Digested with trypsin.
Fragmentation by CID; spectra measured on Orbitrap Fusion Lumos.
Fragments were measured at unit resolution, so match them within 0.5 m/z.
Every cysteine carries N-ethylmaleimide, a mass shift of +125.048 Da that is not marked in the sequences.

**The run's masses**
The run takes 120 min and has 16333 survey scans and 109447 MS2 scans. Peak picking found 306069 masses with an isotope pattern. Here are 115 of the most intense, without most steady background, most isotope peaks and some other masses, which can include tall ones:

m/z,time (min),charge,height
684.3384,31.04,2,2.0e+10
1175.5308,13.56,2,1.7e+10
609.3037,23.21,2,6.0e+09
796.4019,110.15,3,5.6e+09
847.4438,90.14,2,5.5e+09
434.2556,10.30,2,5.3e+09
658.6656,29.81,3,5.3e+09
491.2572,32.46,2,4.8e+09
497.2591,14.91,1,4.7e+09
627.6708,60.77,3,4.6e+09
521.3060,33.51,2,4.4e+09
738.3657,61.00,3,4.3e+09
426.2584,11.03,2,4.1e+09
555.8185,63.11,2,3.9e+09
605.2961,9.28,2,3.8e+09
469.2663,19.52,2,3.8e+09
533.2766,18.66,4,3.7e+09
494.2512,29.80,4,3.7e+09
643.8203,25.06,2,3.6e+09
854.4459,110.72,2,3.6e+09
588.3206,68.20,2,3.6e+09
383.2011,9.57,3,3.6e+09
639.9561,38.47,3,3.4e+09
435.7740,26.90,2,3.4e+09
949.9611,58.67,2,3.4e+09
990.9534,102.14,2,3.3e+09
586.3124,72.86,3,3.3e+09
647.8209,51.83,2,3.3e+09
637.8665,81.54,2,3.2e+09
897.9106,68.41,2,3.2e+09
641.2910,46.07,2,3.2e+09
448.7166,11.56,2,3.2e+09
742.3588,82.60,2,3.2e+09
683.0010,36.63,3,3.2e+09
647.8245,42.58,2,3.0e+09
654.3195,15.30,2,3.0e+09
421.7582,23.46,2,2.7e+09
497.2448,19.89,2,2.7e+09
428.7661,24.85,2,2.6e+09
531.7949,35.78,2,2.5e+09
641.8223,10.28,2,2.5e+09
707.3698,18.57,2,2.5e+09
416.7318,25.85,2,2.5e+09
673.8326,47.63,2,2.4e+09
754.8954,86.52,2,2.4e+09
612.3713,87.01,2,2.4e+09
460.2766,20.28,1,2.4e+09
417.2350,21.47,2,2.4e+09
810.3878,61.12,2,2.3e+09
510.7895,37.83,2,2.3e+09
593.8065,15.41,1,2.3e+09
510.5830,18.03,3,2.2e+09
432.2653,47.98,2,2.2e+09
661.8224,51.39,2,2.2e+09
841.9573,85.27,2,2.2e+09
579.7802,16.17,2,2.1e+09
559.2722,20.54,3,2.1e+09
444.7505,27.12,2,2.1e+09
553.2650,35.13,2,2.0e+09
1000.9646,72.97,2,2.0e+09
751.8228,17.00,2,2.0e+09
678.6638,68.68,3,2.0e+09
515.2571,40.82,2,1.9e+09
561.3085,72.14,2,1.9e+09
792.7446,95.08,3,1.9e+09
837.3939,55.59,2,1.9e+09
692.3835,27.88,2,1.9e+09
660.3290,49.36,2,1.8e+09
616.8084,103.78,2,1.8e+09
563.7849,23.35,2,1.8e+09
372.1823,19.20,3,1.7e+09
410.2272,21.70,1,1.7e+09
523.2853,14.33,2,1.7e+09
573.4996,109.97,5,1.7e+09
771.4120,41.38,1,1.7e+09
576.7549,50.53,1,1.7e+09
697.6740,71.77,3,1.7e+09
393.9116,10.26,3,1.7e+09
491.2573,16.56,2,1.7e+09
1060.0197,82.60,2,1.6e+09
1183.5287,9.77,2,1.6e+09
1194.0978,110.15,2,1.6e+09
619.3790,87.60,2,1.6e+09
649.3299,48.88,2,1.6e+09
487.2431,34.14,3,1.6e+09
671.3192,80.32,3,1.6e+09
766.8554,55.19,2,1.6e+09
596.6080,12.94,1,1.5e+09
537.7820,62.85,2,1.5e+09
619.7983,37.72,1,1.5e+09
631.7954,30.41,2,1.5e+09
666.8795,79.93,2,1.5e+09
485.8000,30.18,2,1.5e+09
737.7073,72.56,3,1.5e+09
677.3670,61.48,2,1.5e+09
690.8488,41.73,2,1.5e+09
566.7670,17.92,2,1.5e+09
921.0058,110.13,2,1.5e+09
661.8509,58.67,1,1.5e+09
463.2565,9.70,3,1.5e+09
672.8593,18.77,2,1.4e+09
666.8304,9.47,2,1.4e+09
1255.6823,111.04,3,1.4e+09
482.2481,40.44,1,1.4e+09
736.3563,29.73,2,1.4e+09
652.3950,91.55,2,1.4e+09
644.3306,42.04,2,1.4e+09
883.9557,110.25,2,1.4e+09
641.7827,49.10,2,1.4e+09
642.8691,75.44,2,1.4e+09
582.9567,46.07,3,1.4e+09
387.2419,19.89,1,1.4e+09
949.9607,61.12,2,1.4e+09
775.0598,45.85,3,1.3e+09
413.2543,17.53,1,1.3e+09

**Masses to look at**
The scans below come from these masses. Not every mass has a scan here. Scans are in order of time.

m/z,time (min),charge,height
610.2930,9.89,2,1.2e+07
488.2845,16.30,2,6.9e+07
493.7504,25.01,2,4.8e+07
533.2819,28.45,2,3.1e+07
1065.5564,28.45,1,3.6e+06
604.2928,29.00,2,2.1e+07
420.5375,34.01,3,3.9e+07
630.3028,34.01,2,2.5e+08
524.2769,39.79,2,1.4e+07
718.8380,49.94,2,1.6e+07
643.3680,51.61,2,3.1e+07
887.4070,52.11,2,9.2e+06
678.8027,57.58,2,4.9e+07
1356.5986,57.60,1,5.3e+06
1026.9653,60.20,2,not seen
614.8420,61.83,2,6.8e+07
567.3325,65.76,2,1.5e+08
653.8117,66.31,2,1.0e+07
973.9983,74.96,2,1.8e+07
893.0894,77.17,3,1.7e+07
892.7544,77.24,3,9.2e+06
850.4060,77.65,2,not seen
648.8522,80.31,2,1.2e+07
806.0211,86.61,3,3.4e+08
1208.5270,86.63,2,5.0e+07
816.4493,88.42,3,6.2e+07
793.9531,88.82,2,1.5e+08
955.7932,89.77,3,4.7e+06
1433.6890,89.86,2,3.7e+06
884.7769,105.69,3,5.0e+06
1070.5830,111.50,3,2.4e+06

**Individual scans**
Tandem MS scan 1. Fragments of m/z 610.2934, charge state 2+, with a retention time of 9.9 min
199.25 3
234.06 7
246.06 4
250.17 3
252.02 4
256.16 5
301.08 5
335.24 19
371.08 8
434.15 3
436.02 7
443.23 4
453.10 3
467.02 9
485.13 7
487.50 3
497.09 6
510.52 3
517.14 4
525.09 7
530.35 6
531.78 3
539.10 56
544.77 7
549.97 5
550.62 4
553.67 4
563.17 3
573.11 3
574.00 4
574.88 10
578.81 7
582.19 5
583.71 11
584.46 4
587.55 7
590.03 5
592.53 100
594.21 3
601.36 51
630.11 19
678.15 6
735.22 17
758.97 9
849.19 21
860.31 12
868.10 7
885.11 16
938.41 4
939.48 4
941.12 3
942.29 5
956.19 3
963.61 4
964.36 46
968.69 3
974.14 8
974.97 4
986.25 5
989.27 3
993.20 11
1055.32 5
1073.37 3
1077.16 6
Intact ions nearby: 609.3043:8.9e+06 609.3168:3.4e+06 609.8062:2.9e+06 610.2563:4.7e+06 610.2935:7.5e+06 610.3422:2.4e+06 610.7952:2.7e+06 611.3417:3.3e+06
Assignments: [(234.06, "y2 +SK"), (335.24, "y3 +T"), (434.15, "y4 +V"), (563.17, "y5 +E"), (678.15, "y6 +D"), (735.22, "y7 +G"), (849.19, "y8 +N"), (964.36, "y9 +D"), (539.10, "y10(2+) +I"), (574.88, "y11(2+) +A"), (256.16, "b3 +AAI"), (371.08, "b4 +D"), (485.13, "b5 +N"), (986.25, "b10"), (1073.37, "b11 +S"), (467.02, "b5-H2O"), (525.09, "b6-NH3"), (1055.32, "b11-H2O"), (601.36, "p-H2O(2+)")]
Likeliest peptide: AAIDNGDEVTSK (prob. 99%)

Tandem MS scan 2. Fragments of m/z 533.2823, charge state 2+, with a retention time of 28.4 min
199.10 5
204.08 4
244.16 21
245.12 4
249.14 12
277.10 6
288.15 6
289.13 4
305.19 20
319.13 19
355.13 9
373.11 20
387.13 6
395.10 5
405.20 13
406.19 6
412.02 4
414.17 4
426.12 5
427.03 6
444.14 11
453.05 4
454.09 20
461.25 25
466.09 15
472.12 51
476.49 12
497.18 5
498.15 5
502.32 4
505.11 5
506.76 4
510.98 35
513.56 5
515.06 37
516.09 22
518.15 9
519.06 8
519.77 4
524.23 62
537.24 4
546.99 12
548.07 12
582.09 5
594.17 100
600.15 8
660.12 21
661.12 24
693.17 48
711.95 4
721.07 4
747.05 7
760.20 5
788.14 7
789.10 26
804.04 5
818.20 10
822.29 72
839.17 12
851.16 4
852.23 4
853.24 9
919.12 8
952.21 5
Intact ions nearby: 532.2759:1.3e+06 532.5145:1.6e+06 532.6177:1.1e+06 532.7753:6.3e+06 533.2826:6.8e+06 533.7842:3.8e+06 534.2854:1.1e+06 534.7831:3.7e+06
Assignments: [(319.13, "y3 +ATK"), (466.09, "y4 +F"), (537.24, "y5 +A"), (594.17, "y6 +G"), (693.17, "y7 +V"), (822.29, "y8 +E"), (461.25, "y9(2+) +V"), (244.16, "b3 +SGV"), (373.11, "b4 +E"), (472.12, "b5 +V"), (600.15, "b7 +GA"), (747.05, "b8 +F"), (818.20, "b9 +A"), (919.12, "b10 +T"), (355.13, "b4-H2O"), (454.09, "b5-H2O"), (582.09, "b7-H2O"), (444.14, "a5"), (524.23, "p-H2O(2+)")]
Likeliest peptide: SGVEVGAFATK (prob. 99%)

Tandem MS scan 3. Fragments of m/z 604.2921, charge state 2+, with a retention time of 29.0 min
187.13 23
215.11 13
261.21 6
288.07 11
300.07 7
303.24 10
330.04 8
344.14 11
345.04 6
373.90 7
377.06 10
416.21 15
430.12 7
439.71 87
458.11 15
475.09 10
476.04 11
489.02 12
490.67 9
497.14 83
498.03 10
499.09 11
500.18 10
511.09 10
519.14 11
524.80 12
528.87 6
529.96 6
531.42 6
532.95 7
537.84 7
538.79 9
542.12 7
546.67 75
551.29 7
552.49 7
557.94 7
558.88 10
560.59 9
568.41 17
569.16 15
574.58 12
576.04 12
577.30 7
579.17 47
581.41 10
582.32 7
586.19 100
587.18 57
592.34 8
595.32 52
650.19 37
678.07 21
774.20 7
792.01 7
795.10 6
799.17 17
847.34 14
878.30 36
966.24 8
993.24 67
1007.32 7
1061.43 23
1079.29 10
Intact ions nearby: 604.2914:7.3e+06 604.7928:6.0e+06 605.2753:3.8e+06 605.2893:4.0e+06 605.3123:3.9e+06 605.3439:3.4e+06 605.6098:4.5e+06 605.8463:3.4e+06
Assignments: [(303.24, "y2 +RK"), (416.21, "y3 +L"), (579.17, "y4 +Y"), (650.19, "y5 +A"), (878.30, "y6 +C"), (439.71, "y6(2+)"), (993.24, "y7 +D"), (497.14, "y7(2+)"), (546.67, "y8(2+) +V"), (215.11, "b2 +DV"), (330.04, "b3 +D"), (557.94, "b4 +C"), (792.01, "b6 +AY"), (1061.43, "b8 +LR"), (774.20, "b6-H2O"), (187.13, "a2"), (595.32, "p-H2O(2+)")]
Likeliest peptide: DVDCAYLRK (prob. 99%)

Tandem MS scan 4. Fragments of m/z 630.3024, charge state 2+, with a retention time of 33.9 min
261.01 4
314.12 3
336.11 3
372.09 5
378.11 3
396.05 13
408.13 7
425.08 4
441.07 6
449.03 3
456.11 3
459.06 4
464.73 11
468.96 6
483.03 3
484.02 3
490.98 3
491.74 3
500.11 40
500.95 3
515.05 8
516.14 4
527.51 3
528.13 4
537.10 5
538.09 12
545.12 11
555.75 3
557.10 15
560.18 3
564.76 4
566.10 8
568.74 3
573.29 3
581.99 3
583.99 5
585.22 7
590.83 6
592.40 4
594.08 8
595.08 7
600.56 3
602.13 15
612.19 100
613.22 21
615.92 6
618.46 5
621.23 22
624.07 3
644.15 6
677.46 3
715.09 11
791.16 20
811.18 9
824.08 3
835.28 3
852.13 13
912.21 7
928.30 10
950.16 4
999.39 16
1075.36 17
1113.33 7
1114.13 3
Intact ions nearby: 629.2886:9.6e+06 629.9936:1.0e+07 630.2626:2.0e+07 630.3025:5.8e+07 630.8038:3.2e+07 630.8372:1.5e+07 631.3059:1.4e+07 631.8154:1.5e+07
Assignments: [(408.13, "y3 +FNK"), (545.12, "y4 +H"), (644.15, "y5 +V"), (791.16, "y6 +F"), (396.05, "y6(2+)"), (928.30, "y7 +H"), (464.73, "y7(2+)"), (468.96, "b4"), (715.09, "b6 +FV"), (852.13, "b7 +H"), (1113.33, "b9 +FN"), (557.10, "b9(2+)"), (528.13, "y4-NH3"), (441.07, "a4"), (500.11, "y8(2+) or b8(2+)"), (999.39, "y8 or b8"), (621.23, "p-H2O(2+)"), (1114.13, "b9 isotope")]
Likeliest peptide: MEAHFVHFNK (prob. 99%)

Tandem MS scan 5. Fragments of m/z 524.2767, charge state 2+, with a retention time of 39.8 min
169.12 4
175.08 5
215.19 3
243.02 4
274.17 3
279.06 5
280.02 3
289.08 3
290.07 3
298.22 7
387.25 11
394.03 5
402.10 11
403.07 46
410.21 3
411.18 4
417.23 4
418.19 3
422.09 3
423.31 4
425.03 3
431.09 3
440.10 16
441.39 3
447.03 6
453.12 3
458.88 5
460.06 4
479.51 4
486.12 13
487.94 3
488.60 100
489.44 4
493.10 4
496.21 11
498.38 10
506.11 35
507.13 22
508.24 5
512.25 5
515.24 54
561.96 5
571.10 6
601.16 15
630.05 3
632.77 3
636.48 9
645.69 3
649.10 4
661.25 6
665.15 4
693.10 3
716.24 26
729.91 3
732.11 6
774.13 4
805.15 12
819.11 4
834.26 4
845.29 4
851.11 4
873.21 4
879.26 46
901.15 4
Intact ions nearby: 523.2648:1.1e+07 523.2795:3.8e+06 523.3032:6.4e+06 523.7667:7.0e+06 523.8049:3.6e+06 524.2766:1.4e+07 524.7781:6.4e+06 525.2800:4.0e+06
Assignments: none
Likeliest peptide: no confident match

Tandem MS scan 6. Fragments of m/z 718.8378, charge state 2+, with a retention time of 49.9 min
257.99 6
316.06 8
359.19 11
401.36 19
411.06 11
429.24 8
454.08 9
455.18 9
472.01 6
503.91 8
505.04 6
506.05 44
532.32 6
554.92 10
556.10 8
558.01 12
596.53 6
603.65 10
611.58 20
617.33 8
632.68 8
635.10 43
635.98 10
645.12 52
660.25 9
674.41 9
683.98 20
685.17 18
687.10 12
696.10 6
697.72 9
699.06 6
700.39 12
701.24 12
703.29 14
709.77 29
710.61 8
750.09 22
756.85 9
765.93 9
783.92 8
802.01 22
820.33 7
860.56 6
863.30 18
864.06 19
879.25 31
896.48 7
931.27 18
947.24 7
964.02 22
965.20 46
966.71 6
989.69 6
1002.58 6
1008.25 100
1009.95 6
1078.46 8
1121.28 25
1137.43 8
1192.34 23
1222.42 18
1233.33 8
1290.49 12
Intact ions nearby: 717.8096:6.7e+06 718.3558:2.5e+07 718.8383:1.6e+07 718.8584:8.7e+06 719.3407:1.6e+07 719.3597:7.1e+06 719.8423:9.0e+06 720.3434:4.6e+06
Assignments: [(506.05, "y4"), (635.10, "y5 +E"), (750.09, "y6 +D"), (879.25, "y7 +E"), (1008.25, "y8 +E"), (1121.28, "y9 +I"), (1192.34, "y10 +A"), (596.53, "y10(2+)"), (645.12, "y11(2+) +P"), (316.06, "b3 +FPA"), (429.24, "b4 +I"), (558.01, "b5 +E"), (687.10, "b6 +E"), (802.01, "b7 +D"), (931.27, "b8 +E"), (411.06, "b4-H2O"), (709.77, "p-H2O(2+)"), (635.98, "y5 isotope")]
Likeliest peptide: FPAIEEDEPAYR (prob. 99%)

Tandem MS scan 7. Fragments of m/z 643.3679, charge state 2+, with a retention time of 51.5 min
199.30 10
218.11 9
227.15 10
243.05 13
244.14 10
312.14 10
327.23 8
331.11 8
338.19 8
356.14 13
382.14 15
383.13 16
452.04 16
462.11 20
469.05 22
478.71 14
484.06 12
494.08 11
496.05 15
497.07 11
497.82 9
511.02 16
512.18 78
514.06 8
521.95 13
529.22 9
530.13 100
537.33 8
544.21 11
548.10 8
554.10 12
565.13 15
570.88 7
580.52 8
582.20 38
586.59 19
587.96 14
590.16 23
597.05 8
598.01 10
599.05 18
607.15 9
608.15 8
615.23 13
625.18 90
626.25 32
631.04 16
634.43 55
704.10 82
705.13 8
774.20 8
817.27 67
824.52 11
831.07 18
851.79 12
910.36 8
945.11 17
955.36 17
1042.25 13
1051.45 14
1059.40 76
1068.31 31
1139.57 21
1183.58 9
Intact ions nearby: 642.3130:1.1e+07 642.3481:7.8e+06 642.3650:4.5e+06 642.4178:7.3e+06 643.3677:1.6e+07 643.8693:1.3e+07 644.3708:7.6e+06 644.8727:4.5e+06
Assignments: [(218.11, "y2 +AK"), (331.11, "y3 +I"), (462.11, "y4 +M"), (590.16, "y5 +Q"), (704.10, "y6 +N"), (817.27, "y7 +I"), (1059.40, "y9 +NQ"), (530.13, "y9(2+)"), (227.15, "b2 +II"), (469.05, "b4 +NQ"), (582.20, "b5 +I"), (955.36, "b8 +NQM"), (1068.31, "b9 +I"), (1139.57, "b10 +A"), (452.04, "b4-NH3"), (565.13, "b5-NH3"), (1051.45, "b9-NH3"), (634.43, "p-H2O(2+)"), (705.13, "y6 isotope")]
Likeliest peptide: IINQINQMIAK (prob. 99%)

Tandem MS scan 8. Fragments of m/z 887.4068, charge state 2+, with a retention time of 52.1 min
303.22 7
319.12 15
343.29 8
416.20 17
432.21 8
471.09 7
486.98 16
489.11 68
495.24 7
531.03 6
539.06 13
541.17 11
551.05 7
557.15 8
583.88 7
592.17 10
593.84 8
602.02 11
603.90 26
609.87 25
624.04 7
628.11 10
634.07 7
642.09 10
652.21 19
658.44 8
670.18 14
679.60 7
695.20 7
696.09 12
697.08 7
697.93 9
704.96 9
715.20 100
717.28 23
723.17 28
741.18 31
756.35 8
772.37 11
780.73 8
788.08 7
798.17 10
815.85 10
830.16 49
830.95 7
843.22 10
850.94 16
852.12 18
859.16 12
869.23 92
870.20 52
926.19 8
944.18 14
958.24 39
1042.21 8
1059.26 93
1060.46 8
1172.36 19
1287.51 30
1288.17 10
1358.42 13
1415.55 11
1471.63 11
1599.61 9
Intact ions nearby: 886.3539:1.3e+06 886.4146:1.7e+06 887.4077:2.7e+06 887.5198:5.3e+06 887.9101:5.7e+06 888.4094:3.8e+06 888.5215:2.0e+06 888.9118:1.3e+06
Assignments: [(303.22, "y2 +QR"), (416.20, "y3 +L"), (830.16, "y7"), (958.24, "y8 +Q"), (1172.36, "y10 +LT"), (1287.51, "y11 +D"), (679.60, "y12(2+) +A"), (1415.55, "y13 +G"), (602.02, "b6"), (944.18, "b9 +LTQ"), (1471.63, "b14"), (1599.61, "b15 +Q"), (583.88, "b6-H2O"), (697.93, "b7-NH3"), (798.17, "b8-H2O"), (926.19, "b9-H2O"), (788.08, "a8"), (486.98, "b5 or y4"), (715.20, "y6 or b7"), (1059.26, "y9 or b10"), (1358.42, "y12 or b13")]
Likeliest peptide: NDEGADLTQDPMALQR (prob. 99%)

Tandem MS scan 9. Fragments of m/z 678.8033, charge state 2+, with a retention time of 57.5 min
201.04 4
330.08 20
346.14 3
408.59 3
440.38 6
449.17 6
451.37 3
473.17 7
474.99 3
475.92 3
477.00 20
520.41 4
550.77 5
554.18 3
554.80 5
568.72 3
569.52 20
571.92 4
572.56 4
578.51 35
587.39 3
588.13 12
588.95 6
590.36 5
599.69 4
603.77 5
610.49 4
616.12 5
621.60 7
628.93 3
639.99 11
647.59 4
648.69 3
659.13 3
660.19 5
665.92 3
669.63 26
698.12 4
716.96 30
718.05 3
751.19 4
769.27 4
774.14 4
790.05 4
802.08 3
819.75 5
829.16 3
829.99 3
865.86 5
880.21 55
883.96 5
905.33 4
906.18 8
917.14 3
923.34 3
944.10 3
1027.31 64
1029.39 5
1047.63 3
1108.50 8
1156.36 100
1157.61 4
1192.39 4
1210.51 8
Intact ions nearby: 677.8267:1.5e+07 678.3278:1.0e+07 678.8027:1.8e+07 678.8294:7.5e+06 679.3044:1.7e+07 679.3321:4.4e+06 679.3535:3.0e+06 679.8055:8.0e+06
Assignments: [(473.17, "y3 +YYK"), (588.13, "y4 +D"), (880.21, "y6 +YE"), (1027.31, "y7 +F"), (1156.36, "y8 +E"), (578.51, "y8(2+)"), (201.04, "b2 +SI"), (330.08, "b3 +E"), (477.00, "b4 +F"), (639.99, "b5 +Y"), (769.27, "b6 +E"), (1210.51, "b9 +DYY"), (569.52, "y8-H2O(2+)"), (751.19, "b6-H2O"), (1029.39, "b8-H2O"), (1192.39, "b9-H2O"), (449.17, "a4"), (669.63, "p-H2O(2+)"), (588.95, "y4 isotope")]
Likeliest peptide: SIEFYEDYYK (prob. 99%)

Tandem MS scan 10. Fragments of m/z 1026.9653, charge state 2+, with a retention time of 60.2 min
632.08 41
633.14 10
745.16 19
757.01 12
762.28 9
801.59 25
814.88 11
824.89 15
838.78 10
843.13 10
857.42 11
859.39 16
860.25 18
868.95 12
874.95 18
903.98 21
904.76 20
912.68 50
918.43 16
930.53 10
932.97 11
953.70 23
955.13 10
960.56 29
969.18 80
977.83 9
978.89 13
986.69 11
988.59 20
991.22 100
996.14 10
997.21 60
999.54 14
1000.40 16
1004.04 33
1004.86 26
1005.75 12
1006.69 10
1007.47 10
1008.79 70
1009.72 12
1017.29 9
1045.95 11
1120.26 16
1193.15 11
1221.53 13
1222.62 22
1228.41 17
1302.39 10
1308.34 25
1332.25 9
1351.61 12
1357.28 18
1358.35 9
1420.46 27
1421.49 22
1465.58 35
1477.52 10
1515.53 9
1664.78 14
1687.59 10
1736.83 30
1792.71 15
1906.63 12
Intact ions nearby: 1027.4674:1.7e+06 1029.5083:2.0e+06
Assignments: [(1008.79, "y9"), (1228.41, "y11 +GY"), (1357.28, "y12 +E"), (1687.59, "y15 +GSW"), (912.68, "y16(2+) +H"), (969.18, "y17(2+) +L"), (1332.25, "b12"), (1906.63, "b17"), (1515.53, "b14-H2O"), (1009.72, "y9 isotope"), (1358.35, "y12 isotope")]
Likeliest peptide: DLHGSWEGYTGENSPLYK (prob. 50%)

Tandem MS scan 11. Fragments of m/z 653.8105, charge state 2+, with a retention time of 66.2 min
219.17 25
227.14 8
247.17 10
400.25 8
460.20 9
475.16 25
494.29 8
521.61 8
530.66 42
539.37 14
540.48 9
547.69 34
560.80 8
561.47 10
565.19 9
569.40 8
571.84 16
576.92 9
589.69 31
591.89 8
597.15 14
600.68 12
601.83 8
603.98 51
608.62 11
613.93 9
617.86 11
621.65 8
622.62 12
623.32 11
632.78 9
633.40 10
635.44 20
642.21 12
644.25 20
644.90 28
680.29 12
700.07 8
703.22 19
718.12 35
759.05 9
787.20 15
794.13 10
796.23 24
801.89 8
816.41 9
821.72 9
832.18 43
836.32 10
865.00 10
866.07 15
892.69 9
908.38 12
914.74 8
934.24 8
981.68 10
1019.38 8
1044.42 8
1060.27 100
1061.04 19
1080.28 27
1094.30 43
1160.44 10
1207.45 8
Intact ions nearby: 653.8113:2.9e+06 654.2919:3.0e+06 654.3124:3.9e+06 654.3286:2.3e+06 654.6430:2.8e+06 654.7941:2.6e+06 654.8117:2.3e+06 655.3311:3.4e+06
Assignments: none
Likeliest peptide: no peptide assigned

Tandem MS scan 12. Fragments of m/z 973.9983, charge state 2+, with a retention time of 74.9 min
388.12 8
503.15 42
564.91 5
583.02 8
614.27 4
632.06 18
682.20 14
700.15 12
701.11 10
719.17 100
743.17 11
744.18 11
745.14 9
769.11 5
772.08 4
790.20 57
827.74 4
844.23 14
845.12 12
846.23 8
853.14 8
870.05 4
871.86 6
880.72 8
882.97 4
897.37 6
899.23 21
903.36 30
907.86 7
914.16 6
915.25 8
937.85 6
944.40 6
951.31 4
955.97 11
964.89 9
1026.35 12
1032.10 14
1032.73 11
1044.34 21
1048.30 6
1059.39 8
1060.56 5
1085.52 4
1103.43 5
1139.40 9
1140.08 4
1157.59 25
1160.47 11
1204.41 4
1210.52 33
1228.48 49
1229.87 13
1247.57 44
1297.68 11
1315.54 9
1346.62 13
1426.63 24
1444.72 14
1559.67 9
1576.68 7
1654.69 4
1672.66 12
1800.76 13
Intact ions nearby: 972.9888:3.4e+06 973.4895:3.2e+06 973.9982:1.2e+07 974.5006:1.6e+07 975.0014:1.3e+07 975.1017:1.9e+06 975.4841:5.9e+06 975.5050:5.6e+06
Assignments: [(388.12, "y3 +IQK"), (503.15, "y4 +D"), (632.06, "y5 +E"), (719.17, "y6 +S"), (790.20, "y7 +A"), (903.36, "y8 +L"), (1032.10, "y9 +E"), (1160.47, "y10 +Q"), (1247.57, "y11 +S"), (1346.62, "y12 +V"), (1576.68, "y14 +TE"), (880.72, "y16(2+) +IA"), (700.15, "b7"), (915.25, "b9 +SQ"), (1044.34, "b10 +E"), (1157.59, "b11 +L"), (1228.48, "b12 +A"), (1315.54, "b13 +S"), (1444.72, "b14 +E"), (1559.67, "b15 +D"), (1672.66, "b16 +I"), (1800.76, "b17 +Q"), (614.27, "y5-H2O"), (871.86, "y16-H2O(2+)"), (583.02, "b6-H2O"), (682.20, "b7-H2O"), (769.11, "b8-H2O"), (897.37, "b9-H2O"), (1026.35, "b10-H2O"), (1139.40, "b11-H2O"), (1210.52, "b12-H2O"), (1297.68, "b13-H2O"), (1426.63, "b14-H2O"), (1654.69, "b16-H2O"), (964.89, "p-H2O(2+)")]
Likeliest peptide: SVIATEVSQELASEDIQK (prob. 99%)

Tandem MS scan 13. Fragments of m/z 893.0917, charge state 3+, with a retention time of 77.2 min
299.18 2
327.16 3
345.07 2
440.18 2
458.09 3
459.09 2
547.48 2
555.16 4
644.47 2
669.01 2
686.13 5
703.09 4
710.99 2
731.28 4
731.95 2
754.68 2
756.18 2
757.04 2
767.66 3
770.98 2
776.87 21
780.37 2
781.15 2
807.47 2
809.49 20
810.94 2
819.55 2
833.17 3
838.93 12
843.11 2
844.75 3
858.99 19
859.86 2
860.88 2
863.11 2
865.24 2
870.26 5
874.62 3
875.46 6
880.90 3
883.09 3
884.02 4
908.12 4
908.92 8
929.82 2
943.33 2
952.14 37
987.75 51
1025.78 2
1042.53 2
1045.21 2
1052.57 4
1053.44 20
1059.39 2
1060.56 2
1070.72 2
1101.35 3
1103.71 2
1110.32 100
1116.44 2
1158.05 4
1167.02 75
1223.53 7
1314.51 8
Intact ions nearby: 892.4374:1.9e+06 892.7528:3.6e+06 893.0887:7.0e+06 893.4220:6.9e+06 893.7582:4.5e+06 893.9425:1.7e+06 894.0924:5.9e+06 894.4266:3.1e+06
Assignments: [(731.28, "y13(2+)"), (809.49, "y15(2+) +GV"), (858.99, "y16(2+) +V"), (952.14, "y18(2+) +SV"), (987.75, "y19(2+) +A"), (1053.44, "y20(2+) +M"), (1110.32, "y21(2+) +N"), (1167.02, "y22(2+) +I"), (345.07, "b4"), (458.09, "b5 +I"), (703.09, "b7 +NM"), (1059.39, "b11"), (1116.44, "b12 +G"), (838.93, "y24-H2O(3+) or y24-NH3(3+)")]
Likeliest peptide: SGSIINMASVVGVHGNAGQCNYSASK via the M+1 peak (prob. 70%) or SGSIINMASVVGVHGN(+0.98)AGQCNYSASK (prob. 20%)

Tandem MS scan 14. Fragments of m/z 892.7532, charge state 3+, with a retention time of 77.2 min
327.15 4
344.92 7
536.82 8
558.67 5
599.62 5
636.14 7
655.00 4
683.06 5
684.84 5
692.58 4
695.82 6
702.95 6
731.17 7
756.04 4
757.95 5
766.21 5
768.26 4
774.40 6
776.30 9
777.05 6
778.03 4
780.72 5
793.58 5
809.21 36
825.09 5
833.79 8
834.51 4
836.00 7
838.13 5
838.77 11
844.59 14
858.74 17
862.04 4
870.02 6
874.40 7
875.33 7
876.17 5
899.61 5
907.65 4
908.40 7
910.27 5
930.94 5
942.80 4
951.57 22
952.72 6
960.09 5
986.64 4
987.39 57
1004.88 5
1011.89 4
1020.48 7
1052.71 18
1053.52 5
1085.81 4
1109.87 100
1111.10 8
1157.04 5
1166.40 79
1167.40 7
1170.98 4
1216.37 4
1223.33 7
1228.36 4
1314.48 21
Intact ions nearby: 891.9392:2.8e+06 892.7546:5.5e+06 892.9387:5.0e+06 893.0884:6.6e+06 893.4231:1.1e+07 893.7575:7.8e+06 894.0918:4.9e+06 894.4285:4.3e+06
Assignments: [(809.21, "y15(2+)"), (858.74, "y16(2+) +V"), (908.40, "y17(2+) +V"), (987.39, "y19(2+) +AS"), (1109.87, "y21(2+) +NM"), (1166.40, "y22(2+) +I"), (1223.33, "y23(2+) +I"), (774.40, "b8"), (838.77, "y24-H2O(3+)"), (327.15, "b4-H2O"), (1052.71, "b21-H2O(2+) or y20(2+)")]
Likeliest peptide: SGSIINMASVVGVHGNAGQCNYSASK (prob. 90%)

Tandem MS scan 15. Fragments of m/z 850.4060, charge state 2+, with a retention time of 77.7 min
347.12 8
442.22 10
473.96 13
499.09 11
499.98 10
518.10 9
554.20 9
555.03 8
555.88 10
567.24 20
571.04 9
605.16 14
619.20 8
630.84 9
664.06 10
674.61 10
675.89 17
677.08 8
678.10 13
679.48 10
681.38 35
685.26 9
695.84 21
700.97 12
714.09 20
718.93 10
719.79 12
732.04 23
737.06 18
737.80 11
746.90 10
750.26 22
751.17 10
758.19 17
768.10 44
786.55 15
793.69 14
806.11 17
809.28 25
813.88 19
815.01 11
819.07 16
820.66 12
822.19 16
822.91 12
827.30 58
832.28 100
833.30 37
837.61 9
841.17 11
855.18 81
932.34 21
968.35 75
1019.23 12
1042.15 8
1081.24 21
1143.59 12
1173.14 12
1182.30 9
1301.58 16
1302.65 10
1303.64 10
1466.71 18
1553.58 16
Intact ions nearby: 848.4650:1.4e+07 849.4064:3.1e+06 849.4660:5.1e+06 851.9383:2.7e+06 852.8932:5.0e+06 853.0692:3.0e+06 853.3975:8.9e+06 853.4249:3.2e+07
Assignments: [(347.12, "y3 +LSK"), (567.24, "y5 +GY"), (681.38, "y6 +N"), (768.10, "y7 +S"), (855.18, "y8 +S"), (968.35, "y9 +I"), (1081.24, "y10 +L"), (1182.30, "y11 +T"), (518.10, "b4"), (619.20, "b5 +T"), (732.04, "b6 +L"), (932.34, "b8 +IS"), (1019.23, "b9 +S"), (1466.71, "b13"), (1553.58, "b14 +S"), (750.26, "y7-H2O"), (714.09, "b6-H2O"), (827.30, "b7-H2O"), (841.17, "p-H2O(2+)"), (751.17, "y7-H2O isotope")]
Likeliest peptide: GMCTTLISSNGYLSK (prob. 99%)

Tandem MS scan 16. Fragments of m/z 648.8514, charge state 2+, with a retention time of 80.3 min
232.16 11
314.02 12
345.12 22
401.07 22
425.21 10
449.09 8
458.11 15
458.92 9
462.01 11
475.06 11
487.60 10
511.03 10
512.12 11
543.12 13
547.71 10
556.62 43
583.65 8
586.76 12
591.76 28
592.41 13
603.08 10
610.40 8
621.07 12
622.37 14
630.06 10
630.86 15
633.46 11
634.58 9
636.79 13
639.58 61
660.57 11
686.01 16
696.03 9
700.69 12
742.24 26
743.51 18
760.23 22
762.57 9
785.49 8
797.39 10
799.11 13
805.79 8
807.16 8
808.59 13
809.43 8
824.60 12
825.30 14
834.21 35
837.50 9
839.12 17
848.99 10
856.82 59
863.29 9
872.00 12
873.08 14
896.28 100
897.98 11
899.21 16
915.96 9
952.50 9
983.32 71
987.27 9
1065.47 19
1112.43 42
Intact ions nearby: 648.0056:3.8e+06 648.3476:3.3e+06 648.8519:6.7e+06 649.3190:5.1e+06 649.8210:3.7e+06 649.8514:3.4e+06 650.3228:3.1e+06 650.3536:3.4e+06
Assignments: [(232.16, "y2 +GR"), (345.12, "y3 +L"), (458.11, "y4 +I"), (799.11, "y6 +CI"), (896.28, "y7 +P"), (983.32, "y8 +S"), (1112.43, "y9 +E"), (556.62, "y9(2+)"), (592.41, "y10(2+) +A"), (314.02, "b3 +LAE"), (401.07, "b4 +S"), (839.12, "b7 +PCI"), (952.50, "b8 +I"), (1065.47, "b9 +L"), (639.58, "p-H2O(2+)")]
Likeliest peptide: LAESPCIILGR (prob. 99%)

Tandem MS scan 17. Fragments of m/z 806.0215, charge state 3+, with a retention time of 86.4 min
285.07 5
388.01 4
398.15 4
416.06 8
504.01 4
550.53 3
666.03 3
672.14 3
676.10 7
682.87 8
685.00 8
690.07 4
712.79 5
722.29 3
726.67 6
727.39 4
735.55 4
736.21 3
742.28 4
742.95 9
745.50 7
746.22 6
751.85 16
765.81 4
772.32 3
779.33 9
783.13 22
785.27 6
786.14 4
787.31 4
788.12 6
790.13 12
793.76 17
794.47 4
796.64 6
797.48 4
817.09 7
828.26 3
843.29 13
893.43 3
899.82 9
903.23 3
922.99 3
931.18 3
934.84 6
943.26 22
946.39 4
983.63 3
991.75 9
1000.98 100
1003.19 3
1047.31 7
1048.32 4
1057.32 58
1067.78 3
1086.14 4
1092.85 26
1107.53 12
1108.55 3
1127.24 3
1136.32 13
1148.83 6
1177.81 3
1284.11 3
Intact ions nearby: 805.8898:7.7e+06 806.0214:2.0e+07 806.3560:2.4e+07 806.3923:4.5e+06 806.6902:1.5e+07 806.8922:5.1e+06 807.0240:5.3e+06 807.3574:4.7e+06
Assignments: [(783.13, "y6"), (946.39, "y7 +Y"), (1047.31, "y8 +T"), (742.95, "y11(2+) +HWD"), (843.29, "y13(2+) +SL"), (899.82, "y14(2+) +I"), (943.26, "y15(2+) +S"), (1000.98, "y16(2+) +D"), (1057.32, "y17(2+) +I"), (1092.85, "y18(2+) +A"), (1136.32, "y19(2+) +S"), (416.06, "b5"), (685.00, "b13(2+)"), (1148.83, "b20(2+)"), (991.75, "y16-H2O(2+)"), (285.07, "b4-H2O"), (398.15, "b5-H2O"), (1048.32, "y8 isotope")]
Likeliest peptide: SGSAIDSISLHWDTYPSHCNT (prob. 99%)

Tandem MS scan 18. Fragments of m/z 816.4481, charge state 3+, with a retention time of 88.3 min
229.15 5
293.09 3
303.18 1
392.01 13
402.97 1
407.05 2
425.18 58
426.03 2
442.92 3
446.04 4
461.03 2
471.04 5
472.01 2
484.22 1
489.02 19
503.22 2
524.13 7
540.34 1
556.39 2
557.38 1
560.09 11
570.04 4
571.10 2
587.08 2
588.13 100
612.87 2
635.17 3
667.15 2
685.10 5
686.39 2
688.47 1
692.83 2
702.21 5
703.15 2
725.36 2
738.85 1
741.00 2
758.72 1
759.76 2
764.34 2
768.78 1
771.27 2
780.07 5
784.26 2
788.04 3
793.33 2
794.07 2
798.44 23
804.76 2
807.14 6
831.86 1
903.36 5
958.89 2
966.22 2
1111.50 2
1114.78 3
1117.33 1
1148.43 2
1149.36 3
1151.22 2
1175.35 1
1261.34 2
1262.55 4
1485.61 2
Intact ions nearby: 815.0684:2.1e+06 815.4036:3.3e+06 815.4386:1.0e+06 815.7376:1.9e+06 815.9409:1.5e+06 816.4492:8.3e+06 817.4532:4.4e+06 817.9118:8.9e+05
Assignments: none
Likeliest peptide: not identified

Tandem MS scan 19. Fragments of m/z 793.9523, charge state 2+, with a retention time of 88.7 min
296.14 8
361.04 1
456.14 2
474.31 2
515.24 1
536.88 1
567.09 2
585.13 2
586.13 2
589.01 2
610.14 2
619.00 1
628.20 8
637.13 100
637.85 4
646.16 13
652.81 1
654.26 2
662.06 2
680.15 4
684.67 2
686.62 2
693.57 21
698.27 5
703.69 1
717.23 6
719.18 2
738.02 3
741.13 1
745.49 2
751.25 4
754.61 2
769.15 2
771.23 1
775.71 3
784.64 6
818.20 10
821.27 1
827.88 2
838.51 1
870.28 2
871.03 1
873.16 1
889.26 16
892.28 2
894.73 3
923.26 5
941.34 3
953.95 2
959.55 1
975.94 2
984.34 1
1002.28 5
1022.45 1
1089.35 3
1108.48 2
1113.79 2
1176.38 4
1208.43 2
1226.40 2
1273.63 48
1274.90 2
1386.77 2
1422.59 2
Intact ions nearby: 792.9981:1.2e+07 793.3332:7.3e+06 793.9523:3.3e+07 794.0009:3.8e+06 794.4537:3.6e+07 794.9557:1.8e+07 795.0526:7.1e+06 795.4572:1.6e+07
Assignments: none
Likeliest peptide: none found

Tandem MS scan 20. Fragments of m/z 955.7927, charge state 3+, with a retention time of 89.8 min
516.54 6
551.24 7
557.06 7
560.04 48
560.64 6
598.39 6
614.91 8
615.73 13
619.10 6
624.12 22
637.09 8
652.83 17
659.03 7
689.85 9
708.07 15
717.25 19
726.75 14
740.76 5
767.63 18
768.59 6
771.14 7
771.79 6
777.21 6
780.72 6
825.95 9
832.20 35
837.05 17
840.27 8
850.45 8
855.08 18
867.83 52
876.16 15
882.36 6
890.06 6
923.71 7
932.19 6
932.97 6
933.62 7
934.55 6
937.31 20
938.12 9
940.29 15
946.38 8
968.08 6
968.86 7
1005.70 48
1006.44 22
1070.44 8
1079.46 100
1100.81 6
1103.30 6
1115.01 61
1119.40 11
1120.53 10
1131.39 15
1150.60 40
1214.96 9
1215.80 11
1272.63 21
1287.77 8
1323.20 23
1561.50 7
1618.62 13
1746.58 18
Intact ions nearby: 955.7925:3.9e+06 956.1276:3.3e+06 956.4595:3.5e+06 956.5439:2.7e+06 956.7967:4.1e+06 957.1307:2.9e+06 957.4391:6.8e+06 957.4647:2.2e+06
Assignments: [(557.06, "y5"), (771.14, "y7 +TI"), (1119.40, "y10 +PHN"), (560.04, "y10(2+)"), (624.12, "y11(2+) +Q"), (652.83, "y12(2+) +G"), (832.20, "y15(2+) +ETE"), (867.83, "y16(2+) +A"), (1005.70, "y18(2+) +IY"), (1079.46, "y19(2+) +F"), (1115.01, "y20(2+) +A"), (1150.60, "y21(2+) +A"), (1214.96, "y22(2+) +E"), (1272.63, "y23(2+) +D"), (1323.20, "y24(2+) +T"), (882.36, "y24(3+)"), (637.09, "b6"), (708.07, "b7 +A"), (855.08, "b8 +F"), (1131.39, "b10 +IY"), (1561.50, "b14"), (1618.62, "b15 +G"), (1746.58, "b16 +Q"), (1070.44, "y19-H2O(2+)"), (619.10, "b6-H2O"), (717.25, "y13(2+) or b13(2+)"), (767.63, "y14(2+) or y21(3+)"), (940.29, "a9 or y17-H2O(2+)"), (1120.53, "y10 isotope")]
Likeliest peptide: GYTDEAAFIYAETEGQPHNTITPIAR (prob. 99%)

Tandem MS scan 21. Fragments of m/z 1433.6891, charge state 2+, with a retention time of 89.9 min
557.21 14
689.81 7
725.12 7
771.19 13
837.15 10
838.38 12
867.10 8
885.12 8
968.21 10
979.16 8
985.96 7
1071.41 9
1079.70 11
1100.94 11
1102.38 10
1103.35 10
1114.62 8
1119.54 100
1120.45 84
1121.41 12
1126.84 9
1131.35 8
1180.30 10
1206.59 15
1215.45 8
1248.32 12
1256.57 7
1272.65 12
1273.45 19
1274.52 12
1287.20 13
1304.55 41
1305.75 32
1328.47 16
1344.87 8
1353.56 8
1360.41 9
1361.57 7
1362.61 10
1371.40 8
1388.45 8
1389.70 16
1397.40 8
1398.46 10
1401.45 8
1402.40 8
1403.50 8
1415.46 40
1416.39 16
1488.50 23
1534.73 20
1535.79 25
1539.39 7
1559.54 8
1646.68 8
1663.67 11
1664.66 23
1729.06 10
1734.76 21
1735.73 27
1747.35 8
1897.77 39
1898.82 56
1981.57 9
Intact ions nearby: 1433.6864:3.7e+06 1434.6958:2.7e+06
Assignments: [(557.21, "y5"), (1119.54, "y10"), (1304.55, "y12 +GQ"), (1534.73, "y14 +TE"), (1663.67, "y15 +E"), (1734.76, "y16 +A"), (1897.77, "y17 +Y"), (1079.70, "y19(2+) +FI"), (1215.45, "y22(2+) +EAA"), (1272.65, "y23(2+) +D"), (968.21, "b9"), (1131.35, "b10 +Y"), (1646.68, "y15-NH3"), (837.15, "b8-H2O"), (1120.45, "y10 isotope"), (1735.73, "y16 isotope"), (1898.82, "y17 isotope")]
Likeliest peptide: GYTDEAAFIYAETEGQPHNTITPIAR via the M+1 peak (prob. 99%)

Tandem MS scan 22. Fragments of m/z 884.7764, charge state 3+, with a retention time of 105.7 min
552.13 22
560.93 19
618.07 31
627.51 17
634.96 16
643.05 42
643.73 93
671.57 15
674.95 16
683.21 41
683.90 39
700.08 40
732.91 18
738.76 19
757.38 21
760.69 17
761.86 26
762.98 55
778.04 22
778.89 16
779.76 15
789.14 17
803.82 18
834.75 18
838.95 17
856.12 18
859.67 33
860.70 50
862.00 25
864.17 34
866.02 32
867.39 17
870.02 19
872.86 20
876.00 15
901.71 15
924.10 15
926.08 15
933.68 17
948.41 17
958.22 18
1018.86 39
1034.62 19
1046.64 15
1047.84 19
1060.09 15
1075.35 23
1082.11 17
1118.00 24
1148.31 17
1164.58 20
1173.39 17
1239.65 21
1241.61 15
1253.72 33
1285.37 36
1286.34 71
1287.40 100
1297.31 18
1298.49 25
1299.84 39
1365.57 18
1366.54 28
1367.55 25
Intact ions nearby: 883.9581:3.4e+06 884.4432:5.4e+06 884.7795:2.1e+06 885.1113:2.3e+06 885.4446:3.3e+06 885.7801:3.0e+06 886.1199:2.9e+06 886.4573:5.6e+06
Assignments: [(860.70, "y7"), (1285.37, "y11"), (643.73, "y11(2+)"), (700.08, "y12(2+) +L"), (864.17, "y15(2+) +TIN"), (1365.57, "b12"), (683.21, "b12(2+)"), (789.14, "b14(2+) or y21(3+)")]
Likeliest peptide: WVDHSISVTINLPNDVDEDLVNR via the M+2 peak (prob. 45%)

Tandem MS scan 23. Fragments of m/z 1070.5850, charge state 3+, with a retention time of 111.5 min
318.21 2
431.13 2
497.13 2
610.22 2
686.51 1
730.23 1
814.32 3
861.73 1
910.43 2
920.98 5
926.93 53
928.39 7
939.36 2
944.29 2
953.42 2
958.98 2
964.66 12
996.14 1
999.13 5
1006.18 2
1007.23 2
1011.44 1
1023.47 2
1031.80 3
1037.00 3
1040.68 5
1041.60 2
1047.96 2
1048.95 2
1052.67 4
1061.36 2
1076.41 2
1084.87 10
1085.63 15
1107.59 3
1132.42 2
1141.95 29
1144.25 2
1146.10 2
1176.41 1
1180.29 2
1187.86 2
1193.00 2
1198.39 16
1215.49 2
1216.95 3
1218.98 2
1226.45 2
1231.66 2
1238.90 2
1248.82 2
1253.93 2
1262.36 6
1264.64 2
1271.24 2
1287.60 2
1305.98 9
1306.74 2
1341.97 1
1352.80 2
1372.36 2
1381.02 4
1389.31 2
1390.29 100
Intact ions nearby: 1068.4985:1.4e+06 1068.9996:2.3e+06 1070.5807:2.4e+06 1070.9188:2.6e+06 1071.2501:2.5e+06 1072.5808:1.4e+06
Assignments: [(1037.00, "y18(2+)"), (1084.87, "y19(2+) +P"), (1141.95, "y20(2+) +I"), (1198.39, "y21(2+) +I"), (1262.36, "y22(2+) +Q"), (926.93, "y25(3+) +PAS"), (964.66, "y26(3+) +L"), (318.21, "b3 +GFL"), (431.13, "b4 +L"), (814.32, "b8"), (1040.68, "b10 +II"), (1238.90, "b12 +PT"), (910.43, "b9-NH3"), (1305.98, "b24(2+) or y23(2+)"), (1041.60, "b10 isotope")]
Likeliest peptide: GFLLPASQIIPTAEETWLALLTIMDHTVK via the M+1 peak (prob. 85%)

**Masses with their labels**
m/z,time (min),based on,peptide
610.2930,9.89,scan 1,AAIDNGDEVTSK
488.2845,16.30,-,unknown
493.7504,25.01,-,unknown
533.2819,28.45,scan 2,SGVEVGAFATK
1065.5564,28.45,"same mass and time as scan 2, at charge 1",SGVEVGAFATK
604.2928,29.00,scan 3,DVDCAYLRK
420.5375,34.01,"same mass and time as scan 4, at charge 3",MEAHFVHFNK
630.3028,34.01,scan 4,MEAHFVHFNK
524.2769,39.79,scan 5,unknown
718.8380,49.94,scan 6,FPAIEEDEPAYR
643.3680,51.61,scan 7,IINQINQMIAK
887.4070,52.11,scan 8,NDEGADLTQDPMALQR
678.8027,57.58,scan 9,SIEFYEDYYK
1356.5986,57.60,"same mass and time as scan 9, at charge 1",SIEFYEDYYK
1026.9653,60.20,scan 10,DLHGSWEGYTGENSPLYK (uncertain)
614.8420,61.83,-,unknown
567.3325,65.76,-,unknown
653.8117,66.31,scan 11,unknown
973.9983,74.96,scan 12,SVIATEVSQELASEDIQK
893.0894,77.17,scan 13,SGSIINMASVVGVHGNAGQCNYSASK via the M+1 peak (uncertain)
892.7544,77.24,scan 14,SGSIINMASVVGVHGNAGQCNYSASK
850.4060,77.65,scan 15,GMCTTLISSNGYLSK
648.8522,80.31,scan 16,LAESPCIILGR
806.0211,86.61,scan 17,SGSAIDSISLHWDTYPSHCNT
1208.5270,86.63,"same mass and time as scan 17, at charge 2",SGSAIDSISLHWDTYPSHCNT
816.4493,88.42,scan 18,unknown
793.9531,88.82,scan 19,unknown
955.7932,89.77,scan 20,GYTDEAAFIYAETEGQPHNTITPIAR
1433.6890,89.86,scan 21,GYTDEAAFIYAETEGQPHNTITPIAR via the M+1 peak
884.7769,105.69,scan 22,WVDHSISVTINLPNDVDEDLVNR via the M+2 peak (only a guess)
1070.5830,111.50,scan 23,GFLLPASQIIPTAEETWLALLTIMDHTVK via the M+1 peak